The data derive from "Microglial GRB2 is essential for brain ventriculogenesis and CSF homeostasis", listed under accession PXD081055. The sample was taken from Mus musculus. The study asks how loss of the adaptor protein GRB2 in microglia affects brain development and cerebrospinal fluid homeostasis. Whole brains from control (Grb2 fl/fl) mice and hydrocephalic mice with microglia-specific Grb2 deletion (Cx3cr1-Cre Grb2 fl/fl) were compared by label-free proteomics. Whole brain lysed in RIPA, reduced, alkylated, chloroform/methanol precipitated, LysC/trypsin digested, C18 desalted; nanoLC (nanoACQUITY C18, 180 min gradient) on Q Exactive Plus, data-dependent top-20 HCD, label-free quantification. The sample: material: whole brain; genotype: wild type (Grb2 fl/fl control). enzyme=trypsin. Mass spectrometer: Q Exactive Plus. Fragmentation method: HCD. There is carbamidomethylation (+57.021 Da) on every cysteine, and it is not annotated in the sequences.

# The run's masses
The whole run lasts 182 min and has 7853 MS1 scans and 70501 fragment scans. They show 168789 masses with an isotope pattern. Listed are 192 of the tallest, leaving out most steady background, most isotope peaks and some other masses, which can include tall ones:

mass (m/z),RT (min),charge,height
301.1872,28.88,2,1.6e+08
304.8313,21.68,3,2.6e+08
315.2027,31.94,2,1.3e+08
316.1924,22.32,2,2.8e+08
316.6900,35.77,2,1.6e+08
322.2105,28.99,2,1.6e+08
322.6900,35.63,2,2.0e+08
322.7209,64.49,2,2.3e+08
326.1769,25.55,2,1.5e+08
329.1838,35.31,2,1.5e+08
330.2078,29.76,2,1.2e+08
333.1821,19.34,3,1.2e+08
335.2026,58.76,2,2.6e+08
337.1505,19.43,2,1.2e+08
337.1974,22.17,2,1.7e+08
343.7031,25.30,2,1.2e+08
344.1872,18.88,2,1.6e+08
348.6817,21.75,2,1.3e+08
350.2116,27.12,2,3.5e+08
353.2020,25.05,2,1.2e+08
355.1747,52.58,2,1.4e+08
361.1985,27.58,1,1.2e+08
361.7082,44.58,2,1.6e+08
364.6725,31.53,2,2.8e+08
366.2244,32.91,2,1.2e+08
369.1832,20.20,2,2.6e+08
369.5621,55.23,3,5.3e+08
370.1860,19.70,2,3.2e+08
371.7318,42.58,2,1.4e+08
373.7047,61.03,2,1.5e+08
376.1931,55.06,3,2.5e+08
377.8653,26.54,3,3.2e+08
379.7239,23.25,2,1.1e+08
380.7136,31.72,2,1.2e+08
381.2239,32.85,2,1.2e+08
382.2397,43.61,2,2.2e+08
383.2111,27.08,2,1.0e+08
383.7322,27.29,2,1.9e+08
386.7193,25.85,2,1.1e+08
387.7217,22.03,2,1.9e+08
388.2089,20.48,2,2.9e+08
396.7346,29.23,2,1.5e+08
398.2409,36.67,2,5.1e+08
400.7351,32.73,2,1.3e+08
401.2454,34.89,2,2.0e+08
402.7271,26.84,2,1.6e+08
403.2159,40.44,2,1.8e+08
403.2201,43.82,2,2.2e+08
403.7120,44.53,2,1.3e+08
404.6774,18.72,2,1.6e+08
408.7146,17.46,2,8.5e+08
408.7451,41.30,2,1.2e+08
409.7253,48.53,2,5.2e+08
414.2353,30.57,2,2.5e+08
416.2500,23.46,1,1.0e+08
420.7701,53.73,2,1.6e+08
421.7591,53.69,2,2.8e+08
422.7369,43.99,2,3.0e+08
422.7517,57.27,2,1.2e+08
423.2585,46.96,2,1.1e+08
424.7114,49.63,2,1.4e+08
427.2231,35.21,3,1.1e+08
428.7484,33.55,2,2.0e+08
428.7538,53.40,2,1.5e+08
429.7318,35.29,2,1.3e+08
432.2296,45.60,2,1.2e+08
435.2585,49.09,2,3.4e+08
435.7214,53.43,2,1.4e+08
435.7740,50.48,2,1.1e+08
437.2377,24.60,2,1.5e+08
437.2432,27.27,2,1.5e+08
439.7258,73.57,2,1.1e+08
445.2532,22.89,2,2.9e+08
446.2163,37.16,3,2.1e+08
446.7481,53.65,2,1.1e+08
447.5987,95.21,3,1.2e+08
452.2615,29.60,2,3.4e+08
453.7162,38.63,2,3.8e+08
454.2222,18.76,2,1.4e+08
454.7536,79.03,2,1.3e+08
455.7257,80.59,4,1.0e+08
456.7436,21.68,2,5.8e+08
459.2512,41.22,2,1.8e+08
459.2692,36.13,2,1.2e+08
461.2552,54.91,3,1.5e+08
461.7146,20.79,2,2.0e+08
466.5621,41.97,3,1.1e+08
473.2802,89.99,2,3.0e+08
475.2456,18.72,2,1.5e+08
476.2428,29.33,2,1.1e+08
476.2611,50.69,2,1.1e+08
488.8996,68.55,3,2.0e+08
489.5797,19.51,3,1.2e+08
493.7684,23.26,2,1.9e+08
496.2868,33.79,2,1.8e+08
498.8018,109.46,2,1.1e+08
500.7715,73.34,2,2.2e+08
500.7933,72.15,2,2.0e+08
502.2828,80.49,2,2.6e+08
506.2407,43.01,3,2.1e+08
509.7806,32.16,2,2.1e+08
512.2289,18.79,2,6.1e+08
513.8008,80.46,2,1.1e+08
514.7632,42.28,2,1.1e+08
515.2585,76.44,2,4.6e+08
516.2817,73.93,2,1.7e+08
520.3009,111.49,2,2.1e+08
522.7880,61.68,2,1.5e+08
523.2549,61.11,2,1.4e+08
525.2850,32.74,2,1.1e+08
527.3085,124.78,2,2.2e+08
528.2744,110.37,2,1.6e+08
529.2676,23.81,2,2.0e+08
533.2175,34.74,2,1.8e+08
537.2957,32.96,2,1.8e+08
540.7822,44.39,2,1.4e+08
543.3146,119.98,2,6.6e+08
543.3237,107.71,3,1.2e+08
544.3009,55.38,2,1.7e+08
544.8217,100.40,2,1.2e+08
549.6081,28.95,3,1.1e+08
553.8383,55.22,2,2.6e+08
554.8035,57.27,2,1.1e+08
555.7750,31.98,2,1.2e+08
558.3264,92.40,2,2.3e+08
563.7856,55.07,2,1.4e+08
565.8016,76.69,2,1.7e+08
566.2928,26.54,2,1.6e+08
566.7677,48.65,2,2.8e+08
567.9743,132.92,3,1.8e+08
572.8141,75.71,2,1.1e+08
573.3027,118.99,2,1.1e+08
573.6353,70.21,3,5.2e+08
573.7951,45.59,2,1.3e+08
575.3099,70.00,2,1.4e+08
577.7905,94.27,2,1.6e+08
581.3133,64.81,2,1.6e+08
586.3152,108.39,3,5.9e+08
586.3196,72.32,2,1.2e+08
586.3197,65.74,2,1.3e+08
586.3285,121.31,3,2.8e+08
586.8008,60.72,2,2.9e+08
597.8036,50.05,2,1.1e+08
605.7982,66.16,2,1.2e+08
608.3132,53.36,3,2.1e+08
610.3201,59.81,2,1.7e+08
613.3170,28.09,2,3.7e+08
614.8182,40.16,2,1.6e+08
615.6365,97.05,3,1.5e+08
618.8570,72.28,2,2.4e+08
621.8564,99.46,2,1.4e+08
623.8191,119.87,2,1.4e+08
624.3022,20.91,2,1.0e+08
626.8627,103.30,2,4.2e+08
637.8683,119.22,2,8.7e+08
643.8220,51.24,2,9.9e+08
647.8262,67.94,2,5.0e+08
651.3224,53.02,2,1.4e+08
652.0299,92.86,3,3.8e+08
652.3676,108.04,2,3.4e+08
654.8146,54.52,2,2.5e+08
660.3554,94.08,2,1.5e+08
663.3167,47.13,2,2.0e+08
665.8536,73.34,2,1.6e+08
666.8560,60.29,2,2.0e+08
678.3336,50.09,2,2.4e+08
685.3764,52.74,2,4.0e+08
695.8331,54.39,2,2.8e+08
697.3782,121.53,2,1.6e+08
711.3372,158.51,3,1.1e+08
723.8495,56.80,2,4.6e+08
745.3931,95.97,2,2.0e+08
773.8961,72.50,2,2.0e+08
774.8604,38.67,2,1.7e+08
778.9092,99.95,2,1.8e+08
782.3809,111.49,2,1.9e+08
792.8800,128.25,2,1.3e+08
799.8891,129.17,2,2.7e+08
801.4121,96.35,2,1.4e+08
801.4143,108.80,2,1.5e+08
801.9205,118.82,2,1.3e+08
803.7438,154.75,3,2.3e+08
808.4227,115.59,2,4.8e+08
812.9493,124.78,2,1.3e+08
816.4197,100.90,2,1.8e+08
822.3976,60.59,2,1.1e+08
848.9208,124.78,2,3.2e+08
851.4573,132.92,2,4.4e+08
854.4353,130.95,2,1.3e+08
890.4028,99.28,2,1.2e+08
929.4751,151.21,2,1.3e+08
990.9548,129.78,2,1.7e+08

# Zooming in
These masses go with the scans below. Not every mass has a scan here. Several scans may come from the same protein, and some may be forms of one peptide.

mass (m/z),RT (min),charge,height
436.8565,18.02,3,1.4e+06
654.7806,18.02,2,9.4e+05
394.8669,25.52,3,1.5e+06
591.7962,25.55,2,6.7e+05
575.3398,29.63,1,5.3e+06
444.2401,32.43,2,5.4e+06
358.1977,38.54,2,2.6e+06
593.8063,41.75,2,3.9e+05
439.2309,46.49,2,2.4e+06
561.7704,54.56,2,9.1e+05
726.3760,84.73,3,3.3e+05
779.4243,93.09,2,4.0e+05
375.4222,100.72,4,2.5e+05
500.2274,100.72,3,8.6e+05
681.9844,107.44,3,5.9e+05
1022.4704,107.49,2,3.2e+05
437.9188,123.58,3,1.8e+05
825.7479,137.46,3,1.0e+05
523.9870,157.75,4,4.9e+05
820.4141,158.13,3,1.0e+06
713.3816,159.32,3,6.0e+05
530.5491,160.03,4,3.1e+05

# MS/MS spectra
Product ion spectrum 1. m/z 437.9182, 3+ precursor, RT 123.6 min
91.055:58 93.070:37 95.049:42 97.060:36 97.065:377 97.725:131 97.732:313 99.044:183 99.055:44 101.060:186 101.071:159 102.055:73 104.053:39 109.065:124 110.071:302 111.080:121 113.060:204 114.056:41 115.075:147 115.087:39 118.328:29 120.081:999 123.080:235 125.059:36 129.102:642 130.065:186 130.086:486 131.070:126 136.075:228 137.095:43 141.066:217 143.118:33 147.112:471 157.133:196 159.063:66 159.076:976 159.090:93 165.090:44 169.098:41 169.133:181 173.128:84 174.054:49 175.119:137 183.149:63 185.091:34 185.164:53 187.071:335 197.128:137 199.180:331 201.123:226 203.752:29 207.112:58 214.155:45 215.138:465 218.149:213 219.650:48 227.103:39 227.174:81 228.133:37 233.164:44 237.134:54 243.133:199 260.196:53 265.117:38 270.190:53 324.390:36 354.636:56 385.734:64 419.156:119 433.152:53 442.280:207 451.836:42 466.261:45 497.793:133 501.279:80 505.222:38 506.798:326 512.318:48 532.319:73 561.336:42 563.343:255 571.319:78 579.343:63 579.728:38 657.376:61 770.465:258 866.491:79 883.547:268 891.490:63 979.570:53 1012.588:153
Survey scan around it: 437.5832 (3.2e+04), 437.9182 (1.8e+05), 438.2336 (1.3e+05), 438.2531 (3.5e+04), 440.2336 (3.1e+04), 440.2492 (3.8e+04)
Ion assignments:
y1 +K 147.112
y2 +A 218.149
y4 +PW 501.279
y5 +R 657.376
y6 +L 770.465
y6++ 385.734
y7 +L 883.547
y7++ 442.280
y8 +E 1012.588
y8++ 506.798
y9++ +L 563.343
b2 +DA 187.071
y1-H2O 129.102
y1-NH3 130.086
y2-NH3 201.123
y8-H2O++ 497.793
b8-NH3 891.490
a2 159.076
internal ELLR 512.318
Imm-E 102.055
Imm-W 159.090
Top candidate: DALELLRPWAK 0.99
From: Tetratricopeptide repeat protein 39B (Ttc39b, Q8BYY4)

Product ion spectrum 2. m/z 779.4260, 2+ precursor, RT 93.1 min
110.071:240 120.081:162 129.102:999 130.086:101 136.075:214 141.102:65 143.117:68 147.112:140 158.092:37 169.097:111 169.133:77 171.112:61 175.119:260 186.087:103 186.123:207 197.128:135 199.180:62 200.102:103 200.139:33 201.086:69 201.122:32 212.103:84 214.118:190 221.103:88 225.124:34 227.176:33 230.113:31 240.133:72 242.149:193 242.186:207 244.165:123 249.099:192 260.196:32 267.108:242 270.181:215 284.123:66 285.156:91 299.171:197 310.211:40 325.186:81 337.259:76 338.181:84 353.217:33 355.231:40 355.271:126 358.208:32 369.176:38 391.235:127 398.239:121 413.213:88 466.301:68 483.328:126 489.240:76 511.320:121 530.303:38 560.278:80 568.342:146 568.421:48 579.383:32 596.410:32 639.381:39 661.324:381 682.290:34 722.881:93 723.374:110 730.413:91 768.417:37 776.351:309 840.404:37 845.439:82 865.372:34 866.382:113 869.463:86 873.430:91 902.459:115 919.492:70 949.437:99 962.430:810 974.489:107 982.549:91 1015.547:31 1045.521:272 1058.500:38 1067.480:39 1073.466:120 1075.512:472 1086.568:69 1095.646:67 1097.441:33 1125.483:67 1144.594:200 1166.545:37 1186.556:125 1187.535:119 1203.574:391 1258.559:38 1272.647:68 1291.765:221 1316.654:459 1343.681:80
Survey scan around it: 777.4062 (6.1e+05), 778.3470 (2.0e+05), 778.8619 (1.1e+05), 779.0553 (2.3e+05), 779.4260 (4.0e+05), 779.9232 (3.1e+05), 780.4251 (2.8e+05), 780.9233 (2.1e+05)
Ion assignments:
y1 +R 175.119
y4 +GQE 489.240
y5 +A 560.278
y6 +T 661.324
y7 +D 776.351
y8 +W 962.430
y9 +I 1075.512
y10 +Q 1203.574
y11 +L 1316.654
y12++ +K 722.881
b2 +IK 242.186
b3 +L 355.271
b4 +Q 483.328
b5 +I 596.410
y1-NH3 158.092
y10-NH3 1186.556
b3-H2O 337.259
b4-NH3 466.301
b5-NH3 579.383
a5 568.421
internal TAG-H2O 212.103
internal TAG 230.113
internal LQI 355.231
Top candidate: IKLQIWDTAGQER 0.75; else IKIQLWDTAGQER 0.15; else IKLQLWDTAGQER 0.05
From: Ras-related protein Rab-1A (Rab1a, P62821) (or a close relative)
Probably mixed in: NVAQVAEDTVLQNR (2+), giving b2 214.118, b3 285.156, b4 413.213, y4 530.303, y7 845.439, y8 974.489, y9 1045.521, y10 1144.594, y11 1272.647, y12 1343.681

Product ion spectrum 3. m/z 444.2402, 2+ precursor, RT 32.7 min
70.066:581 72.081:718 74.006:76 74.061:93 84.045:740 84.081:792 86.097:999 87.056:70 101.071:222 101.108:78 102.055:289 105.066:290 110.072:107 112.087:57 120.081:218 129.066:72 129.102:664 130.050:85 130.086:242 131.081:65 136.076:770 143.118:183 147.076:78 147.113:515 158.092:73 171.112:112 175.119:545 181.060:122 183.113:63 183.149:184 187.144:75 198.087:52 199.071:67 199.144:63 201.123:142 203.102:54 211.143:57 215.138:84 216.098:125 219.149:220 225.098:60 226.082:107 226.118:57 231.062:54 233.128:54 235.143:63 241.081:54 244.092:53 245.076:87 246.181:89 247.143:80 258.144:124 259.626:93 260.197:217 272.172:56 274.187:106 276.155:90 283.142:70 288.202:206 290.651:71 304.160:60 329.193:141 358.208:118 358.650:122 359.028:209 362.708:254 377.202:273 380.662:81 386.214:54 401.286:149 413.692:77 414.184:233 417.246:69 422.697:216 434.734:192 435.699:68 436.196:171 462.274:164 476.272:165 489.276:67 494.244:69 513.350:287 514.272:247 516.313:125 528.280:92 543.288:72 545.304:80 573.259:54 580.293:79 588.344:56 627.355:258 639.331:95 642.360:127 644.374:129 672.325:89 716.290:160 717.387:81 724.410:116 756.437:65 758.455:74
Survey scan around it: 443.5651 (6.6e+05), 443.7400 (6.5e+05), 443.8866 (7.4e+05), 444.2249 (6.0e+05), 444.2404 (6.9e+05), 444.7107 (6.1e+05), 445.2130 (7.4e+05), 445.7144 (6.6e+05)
Ion assignments:
y1 +R 175.119
y2 +P 272.172
y3 +N 386.214
y4 +Q 514.272
y5 +I 627.355
y6 +P 724.410
y6++ 362.708
y1-NH3 158.092
a2 233.128
Imm-P 70.066
Imm-Q-NH3 84.045
Imm-L/I 86.097
Imm-N 87.056
Imm-Q 101.071
Imm-R-NH3 112.087
Imm-Y 136.076
Top candidate: YPIQNPR 0.99
From: Brevican core protein (Bcan, Q61361)
Probably mixed in: VFVANPNK (2+), giving y1 147.113, b2 247.143, y3 358.208, b4 417.246, y5 543.288, y6 642.360

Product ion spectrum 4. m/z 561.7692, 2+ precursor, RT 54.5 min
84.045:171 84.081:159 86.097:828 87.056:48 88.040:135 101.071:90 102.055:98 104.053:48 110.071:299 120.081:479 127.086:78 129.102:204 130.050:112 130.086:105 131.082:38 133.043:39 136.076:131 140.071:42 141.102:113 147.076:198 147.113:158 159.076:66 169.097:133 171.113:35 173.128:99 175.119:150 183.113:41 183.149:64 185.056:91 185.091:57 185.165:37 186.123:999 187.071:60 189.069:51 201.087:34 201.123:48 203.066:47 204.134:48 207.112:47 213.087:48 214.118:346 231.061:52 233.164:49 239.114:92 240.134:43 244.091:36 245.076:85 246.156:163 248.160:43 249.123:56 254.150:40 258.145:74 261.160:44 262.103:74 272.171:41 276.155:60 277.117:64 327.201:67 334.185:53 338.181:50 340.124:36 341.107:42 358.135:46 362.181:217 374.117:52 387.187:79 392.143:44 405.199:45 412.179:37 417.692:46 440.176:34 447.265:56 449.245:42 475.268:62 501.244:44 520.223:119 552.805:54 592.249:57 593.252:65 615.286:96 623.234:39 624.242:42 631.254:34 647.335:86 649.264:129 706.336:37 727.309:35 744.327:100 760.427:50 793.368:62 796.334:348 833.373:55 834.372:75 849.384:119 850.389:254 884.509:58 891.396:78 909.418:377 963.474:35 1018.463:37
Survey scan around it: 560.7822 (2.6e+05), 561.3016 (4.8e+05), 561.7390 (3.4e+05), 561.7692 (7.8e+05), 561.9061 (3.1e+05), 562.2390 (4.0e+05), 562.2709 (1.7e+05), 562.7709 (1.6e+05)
Ion assignments:
y1 +K 147.113
y2 +E 276.155
y3 +E 405.199
y4 +D 520.223
y5 +E 649.264
y6 +F 796.334
y7 +I 909.418
b2 +NV 214.118
b3 +I 327.201
y1-H2O 129.102
y1-NH3 130.086
y2-H2O 258.145
y3-H2O 387.187
y5-H2O 631.254
y7-H2O 891.396
a1 87.056
a2 186.123
internal IF-CO 233.164
internal ED 245.076
internal FE-CO 249.123
internal IF 261.160
internal FE 277.117
internal EDE 374.117
internal FED 392.143
Imm-E-H2O 84.045
Imm-K-NH3 84.081
Imm-L/I 86.097
Imm-D 88.040
Imm-E 102.055
Imm-F 120.081
Top candidate: NVIFEDEEK 0.99
From: ADP-ribosylation factor-binding protein GGA1 (Gga1, Q8R0H9)

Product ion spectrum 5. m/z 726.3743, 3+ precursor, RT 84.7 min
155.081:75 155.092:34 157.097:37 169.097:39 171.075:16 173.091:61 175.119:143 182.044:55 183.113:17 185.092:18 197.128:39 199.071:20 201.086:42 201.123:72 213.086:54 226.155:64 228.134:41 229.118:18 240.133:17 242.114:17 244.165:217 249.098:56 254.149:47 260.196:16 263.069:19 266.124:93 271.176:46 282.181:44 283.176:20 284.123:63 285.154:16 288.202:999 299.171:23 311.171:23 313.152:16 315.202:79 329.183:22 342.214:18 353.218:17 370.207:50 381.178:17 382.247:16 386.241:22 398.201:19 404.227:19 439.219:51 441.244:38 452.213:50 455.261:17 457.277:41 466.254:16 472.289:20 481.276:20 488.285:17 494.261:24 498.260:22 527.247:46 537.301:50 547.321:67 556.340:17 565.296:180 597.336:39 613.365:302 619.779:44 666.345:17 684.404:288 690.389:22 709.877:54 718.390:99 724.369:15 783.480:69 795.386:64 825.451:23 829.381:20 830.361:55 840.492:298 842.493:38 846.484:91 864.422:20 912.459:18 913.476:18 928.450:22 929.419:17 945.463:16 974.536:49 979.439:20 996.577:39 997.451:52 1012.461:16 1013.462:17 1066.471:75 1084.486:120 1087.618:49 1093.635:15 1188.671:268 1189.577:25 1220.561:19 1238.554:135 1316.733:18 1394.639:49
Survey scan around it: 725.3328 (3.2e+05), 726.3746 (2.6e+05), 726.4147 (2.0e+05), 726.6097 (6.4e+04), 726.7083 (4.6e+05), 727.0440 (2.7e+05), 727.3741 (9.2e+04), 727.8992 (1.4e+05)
Ion assignments:
y2 +PK 244.165
y3 +A 315.202
y4 +A 386.241
y5 +A 457.277
y6 +V 556.340
y7 +G 613.365
y8 +A 684.404
y10 +GV 840.492
y12 +GV 996.577
y13 +P 1093.635
y13++ 547.321
b2 +AP 169.097
b3 +D 284.123
b4 +P 381.178
b5 +A 452.213
b6 +I 565.296
b7 +T 666.345
b8 +E 795.386
b10 +SD 997.451
b11 +S 1084.486
b13 +PG 1238.554
b15 +VG 1394.639
y2-H2O 226.155
b10-H2O 979.439
b11-H2O 1066.471
a6 537.301
internal GVA 228.134
internal AAP 240.133
internal SPG 242.114
internal PGV 254.149
internal PAI 282.181
internal GVAG 285.154
internal AGVA 299.171
internal PGVG 311.171
internal PGVGVA 481.276
internal PDPAI 494.261
Top candidate: APDPAITESDSPGVGVAGVAAAPK 0.98
From: Tyrosine-protein kinase ABL2 (Abl2, Q4JIM5)

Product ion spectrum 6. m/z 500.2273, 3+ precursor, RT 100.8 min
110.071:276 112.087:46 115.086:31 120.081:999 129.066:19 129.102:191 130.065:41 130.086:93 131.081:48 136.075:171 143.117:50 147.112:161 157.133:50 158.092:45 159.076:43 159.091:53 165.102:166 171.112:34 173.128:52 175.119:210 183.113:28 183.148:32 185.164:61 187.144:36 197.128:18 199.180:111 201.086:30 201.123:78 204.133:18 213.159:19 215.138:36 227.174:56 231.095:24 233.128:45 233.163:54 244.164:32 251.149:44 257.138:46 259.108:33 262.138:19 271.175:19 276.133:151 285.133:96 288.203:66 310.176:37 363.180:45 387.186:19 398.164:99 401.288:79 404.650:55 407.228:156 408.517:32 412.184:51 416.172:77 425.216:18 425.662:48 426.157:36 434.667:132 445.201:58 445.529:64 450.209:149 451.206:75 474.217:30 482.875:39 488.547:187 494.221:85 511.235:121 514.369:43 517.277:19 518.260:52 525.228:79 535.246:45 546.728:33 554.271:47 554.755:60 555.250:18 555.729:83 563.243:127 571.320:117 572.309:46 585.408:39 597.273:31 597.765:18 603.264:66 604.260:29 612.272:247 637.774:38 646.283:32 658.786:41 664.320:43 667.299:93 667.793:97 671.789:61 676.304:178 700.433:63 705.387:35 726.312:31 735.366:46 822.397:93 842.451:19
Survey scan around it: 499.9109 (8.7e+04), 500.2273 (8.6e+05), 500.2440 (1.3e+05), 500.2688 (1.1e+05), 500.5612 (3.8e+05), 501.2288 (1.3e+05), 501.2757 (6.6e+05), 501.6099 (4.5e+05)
Ion assignments:
y1 +R 175.119
y3 +MG 363.180
y4 +S 450.209
y6 +PE 676.304
y7++ +P 387.186
y10++ +LE[+37.9469]G 555.729
y11++ +I 612.272
y11+++ 408.517
y12+++ +Q 451.206
b2 +FQ 276.133
b6 726.312
y1-NH3 158.092
y10-H2O++ 546.728
y11-H2O++ 603.264
y12-H2O++ 667.299
y12-NH3++ 667.793
b2-NH3 259.108
parent-H2O+++ 494.221
Imm-R-NH3 112.087
Imm-F 120.081
Top candidate: FQILEGPPESMGR with a calcium ion in place of two protons (+37.947 Da) (unlocalised) 0.90
From: Rab GDP dissociation inhibitor alpha (Gdi1, P50396)

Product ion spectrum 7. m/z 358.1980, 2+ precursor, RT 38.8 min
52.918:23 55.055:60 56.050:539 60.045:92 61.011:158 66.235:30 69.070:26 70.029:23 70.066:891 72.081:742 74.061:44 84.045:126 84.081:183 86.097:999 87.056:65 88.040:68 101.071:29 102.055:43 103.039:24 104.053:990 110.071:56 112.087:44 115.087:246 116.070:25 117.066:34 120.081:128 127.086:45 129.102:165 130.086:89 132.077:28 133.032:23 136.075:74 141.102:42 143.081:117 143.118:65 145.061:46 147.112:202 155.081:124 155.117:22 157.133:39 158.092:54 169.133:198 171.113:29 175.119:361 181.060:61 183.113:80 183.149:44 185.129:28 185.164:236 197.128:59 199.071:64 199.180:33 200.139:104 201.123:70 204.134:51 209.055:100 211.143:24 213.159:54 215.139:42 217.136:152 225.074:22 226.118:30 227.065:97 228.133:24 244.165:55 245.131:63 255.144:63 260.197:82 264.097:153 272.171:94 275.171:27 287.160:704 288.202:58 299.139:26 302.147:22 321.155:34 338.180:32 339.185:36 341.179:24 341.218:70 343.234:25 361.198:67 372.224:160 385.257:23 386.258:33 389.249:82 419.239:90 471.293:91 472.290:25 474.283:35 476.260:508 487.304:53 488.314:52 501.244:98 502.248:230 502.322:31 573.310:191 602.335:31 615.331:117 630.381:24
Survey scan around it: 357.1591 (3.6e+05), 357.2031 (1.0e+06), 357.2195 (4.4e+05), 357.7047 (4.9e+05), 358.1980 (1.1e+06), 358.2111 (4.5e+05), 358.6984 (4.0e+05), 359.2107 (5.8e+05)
Ion assignments:
y1 +R 175.119
y2 +P 272.171
y3 +F 419.239
y4 +G 476.260
y5 +P 573.310
y5++ 287.160
b2 +AA 143.081
y1-NH3 158.092
y2-NH3 255.144
a2 115.087
internal APG 226.118
internal PGF 302.147
Imm-P 70.066
Imm-R-NH3 112.087
Imm-F 120.081
Top candidate: AAPGFPR 0.90
From: Brevican core protein (Bcan, Q61361)

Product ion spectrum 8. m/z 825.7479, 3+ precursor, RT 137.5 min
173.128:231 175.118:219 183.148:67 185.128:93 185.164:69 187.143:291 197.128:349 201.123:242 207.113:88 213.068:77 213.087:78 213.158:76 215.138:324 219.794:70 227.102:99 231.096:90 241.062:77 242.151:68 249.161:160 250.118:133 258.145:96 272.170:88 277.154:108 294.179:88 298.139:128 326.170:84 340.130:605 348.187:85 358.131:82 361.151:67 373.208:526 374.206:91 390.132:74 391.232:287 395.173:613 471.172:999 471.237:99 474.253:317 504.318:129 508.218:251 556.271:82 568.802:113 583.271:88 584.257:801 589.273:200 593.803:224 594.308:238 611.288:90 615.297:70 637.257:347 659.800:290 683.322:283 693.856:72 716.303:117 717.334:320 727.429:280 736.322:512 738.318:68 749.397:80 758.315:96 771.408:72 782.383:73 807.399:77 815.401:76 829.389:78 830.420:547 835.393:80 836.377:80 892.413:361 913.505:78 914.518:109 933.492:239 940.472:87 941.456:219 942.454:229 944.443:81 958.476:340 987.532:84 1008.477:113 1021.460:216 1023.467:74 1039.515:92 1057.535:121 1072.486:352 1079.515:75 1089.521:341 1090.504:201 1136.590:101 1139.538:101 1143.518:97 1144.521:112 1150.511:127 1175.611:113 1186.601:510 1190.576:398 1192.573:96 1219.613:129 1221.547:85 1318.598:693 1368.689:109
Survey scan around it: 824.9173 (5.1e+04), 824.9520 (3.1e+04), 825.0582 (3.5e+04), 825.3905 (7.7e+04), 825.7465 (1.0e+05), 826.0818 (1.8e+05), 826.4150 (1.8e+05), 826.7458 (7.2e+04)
Ion assignments:
y3 +PEK 373.208
y4 +T 474.253
y5 +D 589.273
y6 +Q 717.334
y7 +L 830.420
y8 +Q 958.476
y9 +M 1089.521
y10 +T 1190.576
b2 +IT 215.138
b7 815.401
b9 +LE 1057.535
b10 +E 1186.601
b10++ 593.803
b12++ +VT 693.856
y2-H2O 258.145
y8-H2O 940.472
y8-NH3 941.456
y8-NH3++ 471.237
y9-NH3 1072.486
b2-H2O 197.128
b3-H2O 326.170
b9-H2O 1039.515
b12-H2O 1368.689
a2 187.143
internal TMQ 361.151
b10++ M+1 594.308
y8-NH3 M+1 942.454
Top candidate: ITELDKDLEEVTMQLQDTPEK 0.99
From: Gamma-aminobutyric acid type B receptor subunit 2 (Gabbr2, Q80T41)

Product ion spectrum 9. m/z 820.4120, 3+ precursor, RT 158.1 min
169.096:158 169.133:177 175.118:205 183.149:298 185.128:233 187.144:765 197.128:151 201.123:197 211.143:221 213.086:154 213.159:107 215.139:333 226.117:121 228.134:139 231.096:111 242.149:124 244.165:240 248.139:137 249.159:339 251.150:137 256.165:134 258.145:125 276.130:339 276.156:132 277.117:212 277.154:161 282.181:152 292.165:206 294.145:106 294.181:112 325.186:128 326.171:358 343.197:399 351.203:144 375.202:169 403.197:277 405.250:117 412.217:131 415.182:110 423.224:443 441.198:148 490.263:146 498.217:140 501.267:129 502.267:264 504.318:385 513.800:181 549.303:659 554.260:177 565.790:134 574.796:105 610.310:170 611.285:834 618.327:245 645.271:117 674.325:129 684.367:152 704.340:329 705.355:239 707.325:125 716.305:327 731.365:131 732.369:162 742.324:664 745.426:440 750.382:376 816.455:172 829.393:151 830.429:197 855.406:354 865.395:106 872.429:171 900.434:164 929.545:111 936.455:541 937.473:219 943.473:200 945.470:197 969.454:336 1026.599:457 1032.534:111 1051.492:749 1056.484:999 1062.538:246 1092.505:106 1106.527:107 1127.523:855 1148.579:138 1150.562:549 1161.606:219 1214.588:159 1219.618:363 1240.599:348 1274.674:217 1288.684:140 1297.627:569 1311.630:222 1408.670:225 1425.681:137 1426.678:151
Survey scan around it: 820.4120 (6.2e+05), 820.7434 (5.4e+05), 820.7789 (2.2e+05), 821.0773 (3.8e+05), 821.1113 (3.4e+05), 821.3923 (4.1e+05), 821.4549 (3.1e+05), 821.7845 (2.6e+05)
Ion assignments:
y2 +EK 276.156
y3 +F 423.224
y4 +M 554.260
y5 +G 611.285
y6 +M 742.324
y7 +L 855.406
y8 +N 969.454
y9 +S 1056.484
y10 +A 1127.523
y11 +L 1240.599
y12 +A 1311.630
b2 +IY 277.154
b3 +K 405.250
b4 +V 504.318
b10 1148.579
b10++ 574.796
b11 +A 1219.618
b11++ 610.310
y2-H2O 258.145
b9-H2O++ 501.267
b10-H2O++ 565.790
a2 249.159
internal ALA 256.165
internal ALAS 343.197
internal PSTE 415.182
internal PSTETE 645.271
Top candidate: IYKVPSTETEALASNLMGMFEK 0.99
From: Rab GDP dissociation inhibitor alpha (Gdi1, P50396)

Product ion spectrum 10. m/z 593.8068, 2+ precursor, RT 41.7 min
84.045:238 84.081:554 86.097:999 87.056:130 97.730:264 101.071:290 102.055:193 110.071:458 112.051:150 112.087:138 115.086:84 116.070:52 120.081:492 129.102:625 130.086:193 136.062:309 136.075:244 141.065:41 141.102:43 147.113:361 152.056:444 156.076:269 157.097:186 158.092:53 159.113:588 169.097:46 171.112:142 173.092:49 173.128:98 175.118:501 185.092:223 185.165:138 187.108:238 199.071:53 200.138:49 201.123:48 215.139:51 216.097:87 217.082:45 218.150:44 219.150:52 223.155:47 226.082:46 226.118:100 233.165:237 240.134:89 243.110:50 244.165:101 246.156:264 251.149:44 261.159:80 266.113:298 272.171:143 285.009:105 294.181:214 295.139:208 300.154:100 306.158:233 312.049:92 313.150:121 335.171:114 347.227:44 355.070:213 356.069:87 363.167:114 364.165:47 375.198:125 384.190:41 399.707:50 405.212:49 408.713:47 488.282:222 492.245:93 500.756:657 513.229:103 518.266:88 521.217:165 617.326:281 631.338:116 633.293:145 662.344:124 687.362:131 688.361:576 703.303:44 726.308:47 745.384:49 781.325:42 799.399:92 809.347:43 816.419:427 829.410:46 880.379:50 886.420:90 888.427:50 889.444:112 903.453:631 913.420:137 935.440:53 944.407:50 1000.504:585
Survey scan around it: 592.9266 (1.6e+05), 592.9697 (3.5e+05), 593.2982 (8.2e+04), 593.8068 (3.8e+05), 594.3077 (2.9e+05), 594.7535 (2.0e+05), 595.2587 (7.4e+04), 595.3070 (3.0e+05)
Ion assignments:
y1 +R 175.118
y2 +A 246.156
y3 +E 375.198
y4 +I 488.282
y5 +E 617.326
y6 +A 688.361
y7 +Q 816.419
y7++ 408.713
y8 +S 903.453
y9 +P 1000.504
y9++ 500.756
b2 +SV 187.108
y1-NH3 158.092
y7-NH3 799.399
y7-H2O++ 399.707
y8-NH3 886.420
y9-NH3++ 492.245
b2-H2O 169.097
a2 159.113
internal PSQ-H2O 295.139
internal PSQ 313.150
internal PSQA 384.190
internal PSQAE 513.229
Imm-E-H2O 84.045
Imm-L/I 86.097
Imm-Q 101.071
Imm-E 102.055
Imm-R-NH3 112.087
Top candidate: SVPSQAEIEAR 0.99
From: Abscission/NoCut checkpoint regulator (Zfyve19, Q9DAZ9)

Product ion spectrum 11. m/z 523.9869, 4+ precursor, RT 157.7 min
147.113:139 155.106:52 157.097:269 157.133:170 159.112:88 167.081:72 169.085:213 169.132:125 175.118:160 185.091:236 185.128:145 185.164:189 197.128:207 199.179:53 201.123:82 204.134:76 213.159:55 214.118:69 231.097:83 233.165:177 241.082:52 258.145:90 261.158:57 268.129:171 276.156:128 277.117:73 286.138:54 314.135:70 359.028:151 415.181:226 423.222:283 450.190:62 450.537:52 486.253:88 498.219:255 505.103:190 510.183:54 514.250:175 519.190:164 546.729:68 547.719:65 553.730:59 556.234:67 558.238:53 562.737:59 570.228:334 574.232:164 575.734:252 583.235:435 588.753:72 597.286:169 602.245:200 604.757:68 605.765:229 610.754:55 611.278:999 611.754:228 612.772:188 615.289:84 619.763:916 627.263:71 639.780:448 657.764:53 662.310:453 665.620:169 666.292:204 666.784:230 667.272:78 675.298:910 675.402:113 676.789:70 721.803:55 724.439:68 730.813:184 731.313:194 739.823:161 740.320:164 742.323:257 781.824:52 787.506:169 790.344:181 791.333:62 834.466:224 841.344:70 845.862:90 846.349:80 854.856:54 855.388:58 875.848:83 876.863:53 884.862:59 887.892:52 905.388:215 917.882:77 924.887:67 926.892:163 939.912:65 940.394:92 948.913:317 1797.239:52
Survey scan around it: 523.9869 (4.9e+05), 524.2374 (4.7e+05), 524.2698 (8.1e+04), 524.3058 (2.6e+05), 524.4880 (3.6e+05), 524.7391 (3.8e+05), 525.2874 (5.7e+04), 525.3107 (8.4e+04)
Ion assignments: no ion series assigned
Top candidate: no reliable match

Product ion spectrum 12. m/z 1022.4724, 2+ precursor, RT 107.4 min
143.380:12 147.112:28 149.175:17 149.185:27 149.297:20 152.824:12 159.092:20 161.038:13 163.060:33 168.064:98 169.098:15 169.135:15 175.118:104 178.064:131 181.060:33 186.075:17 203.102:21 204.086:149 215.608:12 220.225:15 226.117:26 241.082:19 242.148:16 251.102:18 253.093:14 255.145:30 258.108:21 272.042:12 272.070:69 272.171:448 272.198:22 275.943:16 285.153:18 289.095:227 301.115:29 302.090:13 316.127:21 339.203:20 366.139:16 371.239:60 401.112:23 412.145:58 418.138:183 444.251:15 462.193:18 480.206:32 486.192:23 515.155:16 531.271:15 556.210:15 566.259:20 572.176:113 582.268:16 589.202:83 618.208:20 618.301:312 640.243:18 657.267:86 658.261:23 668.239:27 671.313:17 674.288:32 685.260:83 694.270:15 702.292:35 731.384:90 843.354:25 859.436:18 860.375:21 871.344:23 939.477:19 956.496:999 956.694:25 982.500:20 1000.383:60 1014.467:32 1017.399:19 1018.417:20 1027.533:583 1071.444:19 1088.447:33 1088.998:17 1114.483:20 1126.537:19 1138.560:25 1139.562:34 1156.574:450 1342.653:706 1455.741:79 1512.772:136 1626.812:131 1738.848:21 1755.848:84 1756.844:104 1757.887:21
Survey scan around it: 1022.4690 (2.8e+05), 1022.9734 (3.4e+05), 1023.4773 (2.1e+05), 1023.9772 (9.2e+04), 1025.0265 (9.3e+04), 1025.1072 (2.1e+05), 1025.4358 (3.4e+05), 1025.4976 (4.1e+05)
Ion assignments:
y1 +R 175.118
y2 +P 272.171
y3 +V 371.239
y4 +C 531.271
y5 +S 618.301
y6 +I 731.384
y7 +Q 859.436
y8 +P 956.496
y9 +A 1027.533
y10 +E 1156.574
y11 +W 1342.653
y12 +L 1455.741
y13 +G 1512.772
y14 +N 1626.812
y15 +E 1755.848
b2 +CQ 289.095
b3 +E 418.138
b5 +NG 589.202
b6 +L 702.292
b8 +WE 1017.399
b9 +A 1088.447
y2-NH3 255.145
y8-NH3 939.477
y10-H2O 1138.560
b2-NH3 272.070
b3-NH3 401.112
b4-NH3 515.155
b5-NH3 572.176
b6-NH3 685.260
b7-NH3 871.344
b8-NH3 1000.383
a6 674.288
internal AP 169.098
internal PQ 226.117
internal QI 242.148
internal QE 258.108
internal NGL 285.153
internal ENG 301.115
internal WE 316.127
internal PQI 339.203
Imm-W 159.092
y10-H2O M+1 1139.562
y15 M+1 1756.844
Top candidate: CQENGLWEAPQISCVPR 0.99
From: Brevican core protein (Bcan, Q61361)

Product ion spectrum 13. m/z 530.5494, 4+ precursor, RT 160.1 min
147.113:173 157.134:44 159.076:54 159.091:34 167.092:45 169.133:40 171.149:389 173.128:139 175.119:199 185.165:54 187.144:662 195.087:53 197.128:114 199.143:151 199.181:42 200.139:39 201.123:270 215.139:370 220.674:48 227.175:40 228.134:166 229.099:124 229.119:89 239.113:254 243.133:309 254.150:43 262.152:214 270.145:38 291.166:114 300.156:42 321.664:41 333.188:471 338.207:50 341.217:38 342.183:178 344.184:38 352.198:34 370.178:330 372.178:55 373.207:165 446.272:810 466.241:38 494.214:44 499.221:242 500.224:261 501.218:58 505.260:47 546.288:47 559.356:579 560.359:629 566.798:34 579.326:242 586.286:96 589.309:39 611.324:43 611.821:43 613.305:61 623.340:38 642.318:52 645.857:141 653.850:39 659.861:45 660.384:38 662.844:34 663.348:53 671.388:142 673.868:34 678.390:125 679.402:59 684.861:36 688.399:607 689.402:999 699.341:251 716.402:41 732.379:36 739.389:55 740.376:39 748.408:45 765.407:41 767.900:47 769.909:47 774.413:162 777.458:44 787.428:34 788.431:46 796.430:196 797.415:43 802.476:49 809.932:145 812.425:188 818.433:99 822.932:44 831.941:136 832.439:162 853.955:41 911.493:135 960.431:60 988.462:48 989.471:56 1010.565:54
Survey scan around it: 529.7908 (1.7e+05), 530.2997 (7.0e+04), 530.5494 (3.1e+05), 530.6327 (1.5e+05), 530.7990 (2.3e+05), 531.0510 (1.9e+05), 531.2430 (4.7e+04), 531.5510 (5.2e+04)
Ion assignments: no ion series assigned
Top candidate: not identified

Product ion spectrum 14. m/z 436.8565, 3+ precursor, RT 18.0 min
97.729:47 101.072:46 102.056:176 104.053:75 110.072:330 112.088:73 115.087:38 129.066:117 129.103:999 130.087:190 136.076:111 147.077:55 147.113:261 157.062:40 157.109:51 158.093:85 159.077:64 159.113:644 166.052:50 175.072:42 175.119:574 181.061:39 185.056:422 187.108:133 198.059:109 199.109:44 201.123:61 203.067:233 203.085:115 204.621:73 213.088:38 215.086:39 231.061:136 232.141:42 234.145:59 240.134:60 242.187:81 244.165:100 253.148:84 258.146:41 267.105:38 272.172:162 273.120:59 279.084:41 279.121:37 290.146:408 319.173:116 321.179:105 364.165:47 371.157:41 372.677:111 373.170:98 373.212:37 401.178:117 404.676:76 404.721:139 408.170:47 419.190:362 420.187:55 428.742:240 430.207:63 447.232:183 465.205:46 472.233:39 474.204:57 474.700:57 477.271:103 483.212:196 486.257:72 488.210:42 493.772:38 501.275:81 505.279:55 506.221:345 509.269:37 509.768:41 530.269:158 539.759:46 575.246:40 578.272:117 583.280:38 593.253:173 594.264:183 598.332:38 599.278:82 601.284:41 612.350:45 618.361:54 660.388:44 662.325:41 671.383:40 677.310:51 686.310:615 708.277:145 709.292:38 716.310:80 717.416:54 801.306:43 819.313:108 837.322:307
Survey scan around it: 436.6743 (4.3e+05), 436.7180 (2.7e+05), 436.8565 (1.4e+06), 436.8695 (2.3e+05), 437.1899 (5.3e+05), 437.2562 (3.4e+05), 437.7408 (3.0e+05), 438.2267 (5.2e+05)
Ion assignments:
y1 +R 175.119
y2 +D 290.146
y3 +E 419.190
y4 +S 506.221
y5 +S 593.253
y6 +D 708.277
y7 +E 837.322
y8++ +K 483.212
y9++ +L 539.759
b2 +DD 231.061
b5 +LKE 601.284
b6 +D 716.310
y1-H2O 157.109
y1-NH3 158.093
y2-NH3 273.120
y3-H2O 401.178
y4-H2O 488.210
y5-H2O 575.246
y7-H2O 819.313
y8-H2O++ 474.204
y8-NH3++ 474.700
a2 203.067
internal KED 373.170
internal DLKE 486.257
Imm-E 102.056
Imm-R-NH3 112.088
Top candidate: DDLKEDSSEDR 0.99
From: Brevican core protein (Bcan, Q61361)

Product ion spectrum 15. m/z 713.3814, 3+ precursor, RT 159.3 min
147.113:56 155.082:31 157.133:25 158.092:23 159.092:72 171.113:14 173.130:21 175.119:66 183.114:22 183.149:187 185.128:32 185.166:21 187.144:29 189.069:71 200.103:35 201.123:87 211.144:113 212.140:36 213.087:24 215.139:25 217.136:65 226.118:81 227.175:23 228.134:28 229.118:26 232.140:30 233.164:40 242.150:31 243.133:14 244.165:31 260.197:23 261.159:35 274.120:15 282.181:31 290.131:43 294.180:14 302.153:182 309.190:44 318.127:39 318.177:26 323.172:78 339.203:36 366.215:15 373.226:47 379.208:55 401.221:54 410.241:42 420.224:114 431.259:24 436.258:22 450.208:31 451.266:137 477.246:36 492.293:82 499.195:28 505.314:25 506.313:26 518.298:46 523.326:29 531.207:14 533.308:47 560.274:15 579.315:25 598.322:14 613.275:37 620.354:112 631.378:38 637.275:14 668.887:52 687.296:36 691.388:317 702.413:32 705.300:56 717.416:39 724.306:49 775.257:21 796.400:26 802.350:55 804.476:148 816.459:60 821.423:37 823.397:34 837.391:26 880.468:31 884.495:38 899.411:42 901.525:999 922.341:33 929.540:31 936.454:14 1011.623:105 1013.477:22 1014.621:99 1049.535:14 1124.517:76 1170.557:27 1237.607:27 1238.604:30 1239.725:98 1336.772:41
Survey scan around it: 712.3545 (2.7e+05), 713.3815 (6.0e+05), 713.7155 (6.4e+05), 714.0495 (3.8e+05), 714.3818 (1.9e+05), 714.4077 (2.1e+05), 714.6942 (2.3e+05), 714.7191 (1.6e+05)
Ion assignments:
y1 +R 175.119
y2 +G 232.140
y3 +F 379.208
y4 +I 492.293
y5 +Q 620.354
y6 +A 691.388
y7 +L 804.476
y8 +P 901.525
y8++ 451.266
y11 +PQL 1239.725
y12 +P 1336.772
y12++ 668.887
y13++ +P 717.416
b2 +MG 189.069
b3 +L 302.153
b4 +V 401.221
b7 +SCG 705.300
b9 +PP 899.411
b11 +PQ 1124.517
b12 +L 1237.607
y1-NH3 158.092
y8-NH3 884.495
b7-H2O 687.296
a4 373.226
internal GP 155.082
internal LA-CO 157.133
internal GL 171.113
internal LP-CO 183.149
internal LA 185.128
internal AQ 200.103
internal LP 211.144
internal PQ 226.118
internal IF-CO 233.164
internal QL 242.150
internal IF 261.159
internal PLA 282.181
internal PPQ 323.172
internal PQL 339.203
internal PLAQ 410.241
internal PPPQ 420.224
internal PPQL 436.258
internal PLAQI 523.326
internal PPPQL 533.308
b12 M+1 1238.604
Top candidate: MGLVSCGPPPQLPLAQIFGR 0.99
From: Brevican core protein (Bcan, Q61361)

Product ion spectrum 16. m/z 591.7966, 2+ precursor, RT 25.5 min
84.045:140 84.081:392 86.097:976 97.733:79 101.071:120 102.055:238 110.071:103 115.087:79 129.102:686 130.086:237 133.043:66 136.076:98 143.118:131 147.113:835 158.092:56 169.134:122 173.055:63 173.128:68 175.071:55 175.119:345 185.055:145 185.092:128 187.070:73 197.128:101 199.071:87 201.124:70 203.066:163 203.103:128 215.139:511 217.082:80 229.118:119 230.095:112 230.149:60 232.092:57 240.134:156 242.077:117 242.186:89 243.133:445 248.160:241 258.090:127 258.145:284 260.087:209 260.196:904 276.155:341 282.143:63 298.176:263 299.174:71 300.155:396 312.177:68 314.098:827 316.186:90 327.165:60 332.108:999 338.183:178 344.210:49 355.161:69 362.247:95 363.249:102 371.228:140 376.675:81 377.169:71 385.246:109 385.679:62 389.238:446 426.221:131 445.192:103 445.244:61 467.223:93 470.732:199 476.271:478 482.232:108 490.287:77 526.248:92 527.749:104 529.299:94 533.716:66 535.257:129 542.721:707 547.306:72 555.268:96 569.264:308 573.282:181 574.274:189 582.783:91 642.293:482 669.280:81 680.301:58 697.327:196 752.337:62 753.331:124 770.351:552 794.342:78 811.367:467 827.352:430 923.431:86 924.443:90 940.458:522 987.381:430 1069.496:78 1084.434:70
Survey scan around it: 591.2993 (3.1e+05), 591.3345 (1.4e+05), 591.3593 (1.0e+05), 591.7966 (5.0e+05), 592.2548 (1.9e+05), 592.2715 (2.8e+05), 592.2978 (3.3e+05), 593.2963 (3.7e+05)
Ion assignments:
y1 +R 175.119
y2 +H 312.177
y3 +N 426.221
y4 +E 555.268
y5 +S 642.293
y6 +Q 770.351
y6++ 385.679
y8 +GL 940.458
y8++ 470.732
y9 +E 1069.496
y9++ 535.257
b2 +LE 243.133
b3 +G 300.155
y1-NH3 158.092
y6-H2O 752.337
y6-NH3 753.331
y6-H2O++ 376.675
y6-NH3++ 377.169
y8-NH3 923.431
y9-H2O++ 526.248
b3-H2O 282.143
a2 215.139
parent-H2O++ 582.783
Imm-E-H2O 84.045
Imm-L/I 86.097
Imm-Q 101.071
Imm-E 102.055
Imm-H 110.071
Top candidate: LEGLQSENHR 0.99
From: Gamma-aminobutyric acid type B receptor subunit 2 (Gabbr2, Q80T41)
Probably mixed in: VPCGTSDEYR (2+), giving b2 197.128, y2 338.183, y3 467.223, y5 669.280, y7 827.352, y8 987.381, y9 1084.434

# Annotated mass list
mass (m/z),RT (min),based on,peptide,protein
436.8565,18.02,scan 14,DDLKEDSSEDR,Bcan
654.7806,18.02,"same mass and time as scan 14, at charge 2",DDLKEDSSEDR,Bcan
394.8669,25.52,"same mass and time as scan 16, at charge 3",LEGLQSENHR,Gabbr2
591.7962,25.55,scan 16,LEGLQSENHR,Gabbr2
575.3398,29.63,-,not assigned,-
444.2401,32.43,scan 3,YPIQNPR,Bcan
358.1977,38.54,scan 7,AAPGFPR,Bcan
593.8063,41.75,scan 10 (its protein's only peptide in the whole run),SVPSQAEIEAR,Zfyve19 (rests on one peptide)
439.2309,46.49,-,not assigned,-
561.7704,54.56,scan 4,NVIFEDEEK,Gga1
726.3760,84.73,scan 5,APDPAITESDSPGVGVAGVAAAPK,Abl2
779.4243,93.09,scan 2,IKLQIWDTAGQER (I or L uncertain),Rab1a (or a close relative)
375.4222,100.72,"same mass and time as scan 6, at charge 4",FQILEGPPESMGR with a calcium ion in place of two protons (+37.947 Da) (unlocalised),Gdi1
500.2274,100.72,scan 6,FQILEGPPESMGR with a calcium ion in place of two protons (+37.947 Da); the site is not settled,Gdi1
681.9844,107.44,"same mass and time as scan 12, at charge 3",CQENGLWEAPQISCVPR,Bcan
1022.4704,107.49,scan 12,CQENGLWEAPQISCVPR,Bcan
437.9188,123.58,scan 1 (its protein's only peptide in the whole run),DALELLRPWAK,Ttc39b (rests on one peptide)
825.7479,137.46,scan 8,ITELDKDLEEVTMQLQDTPEK,Gabbr2
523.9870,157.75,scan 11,not assigned,-
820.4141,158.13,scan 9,IYKVPSTETEALASNLMGMFEK,Gdi1
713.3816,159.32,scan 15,MGLVSCGPPPQLPLAQIFGR,Bcan
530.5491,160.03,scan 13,not assigned,-

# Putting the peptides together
- Scans 3, 7, 12, 14 and 15: 5 peptides of Brevican core protein (Bcan, Q61361). These scans cover residues 23-33, 69-75, 214-220, 786-805 and 834-850 of its 883 residues.
- Scans 6 and 9: 2 peptides of Rab GDP dissociation inhibitor alpha (Gdi1, P50396). These scans cover residues 56-68 and 116-137 of its 447 residues.
- Scans 8 and 16: 2 peptides of Gamma-aminobutyric acid type B receptor subunit 2 (Gabbr2, Q80T41). These scans cover residues 787-796 and 801-821 of its 940 residues.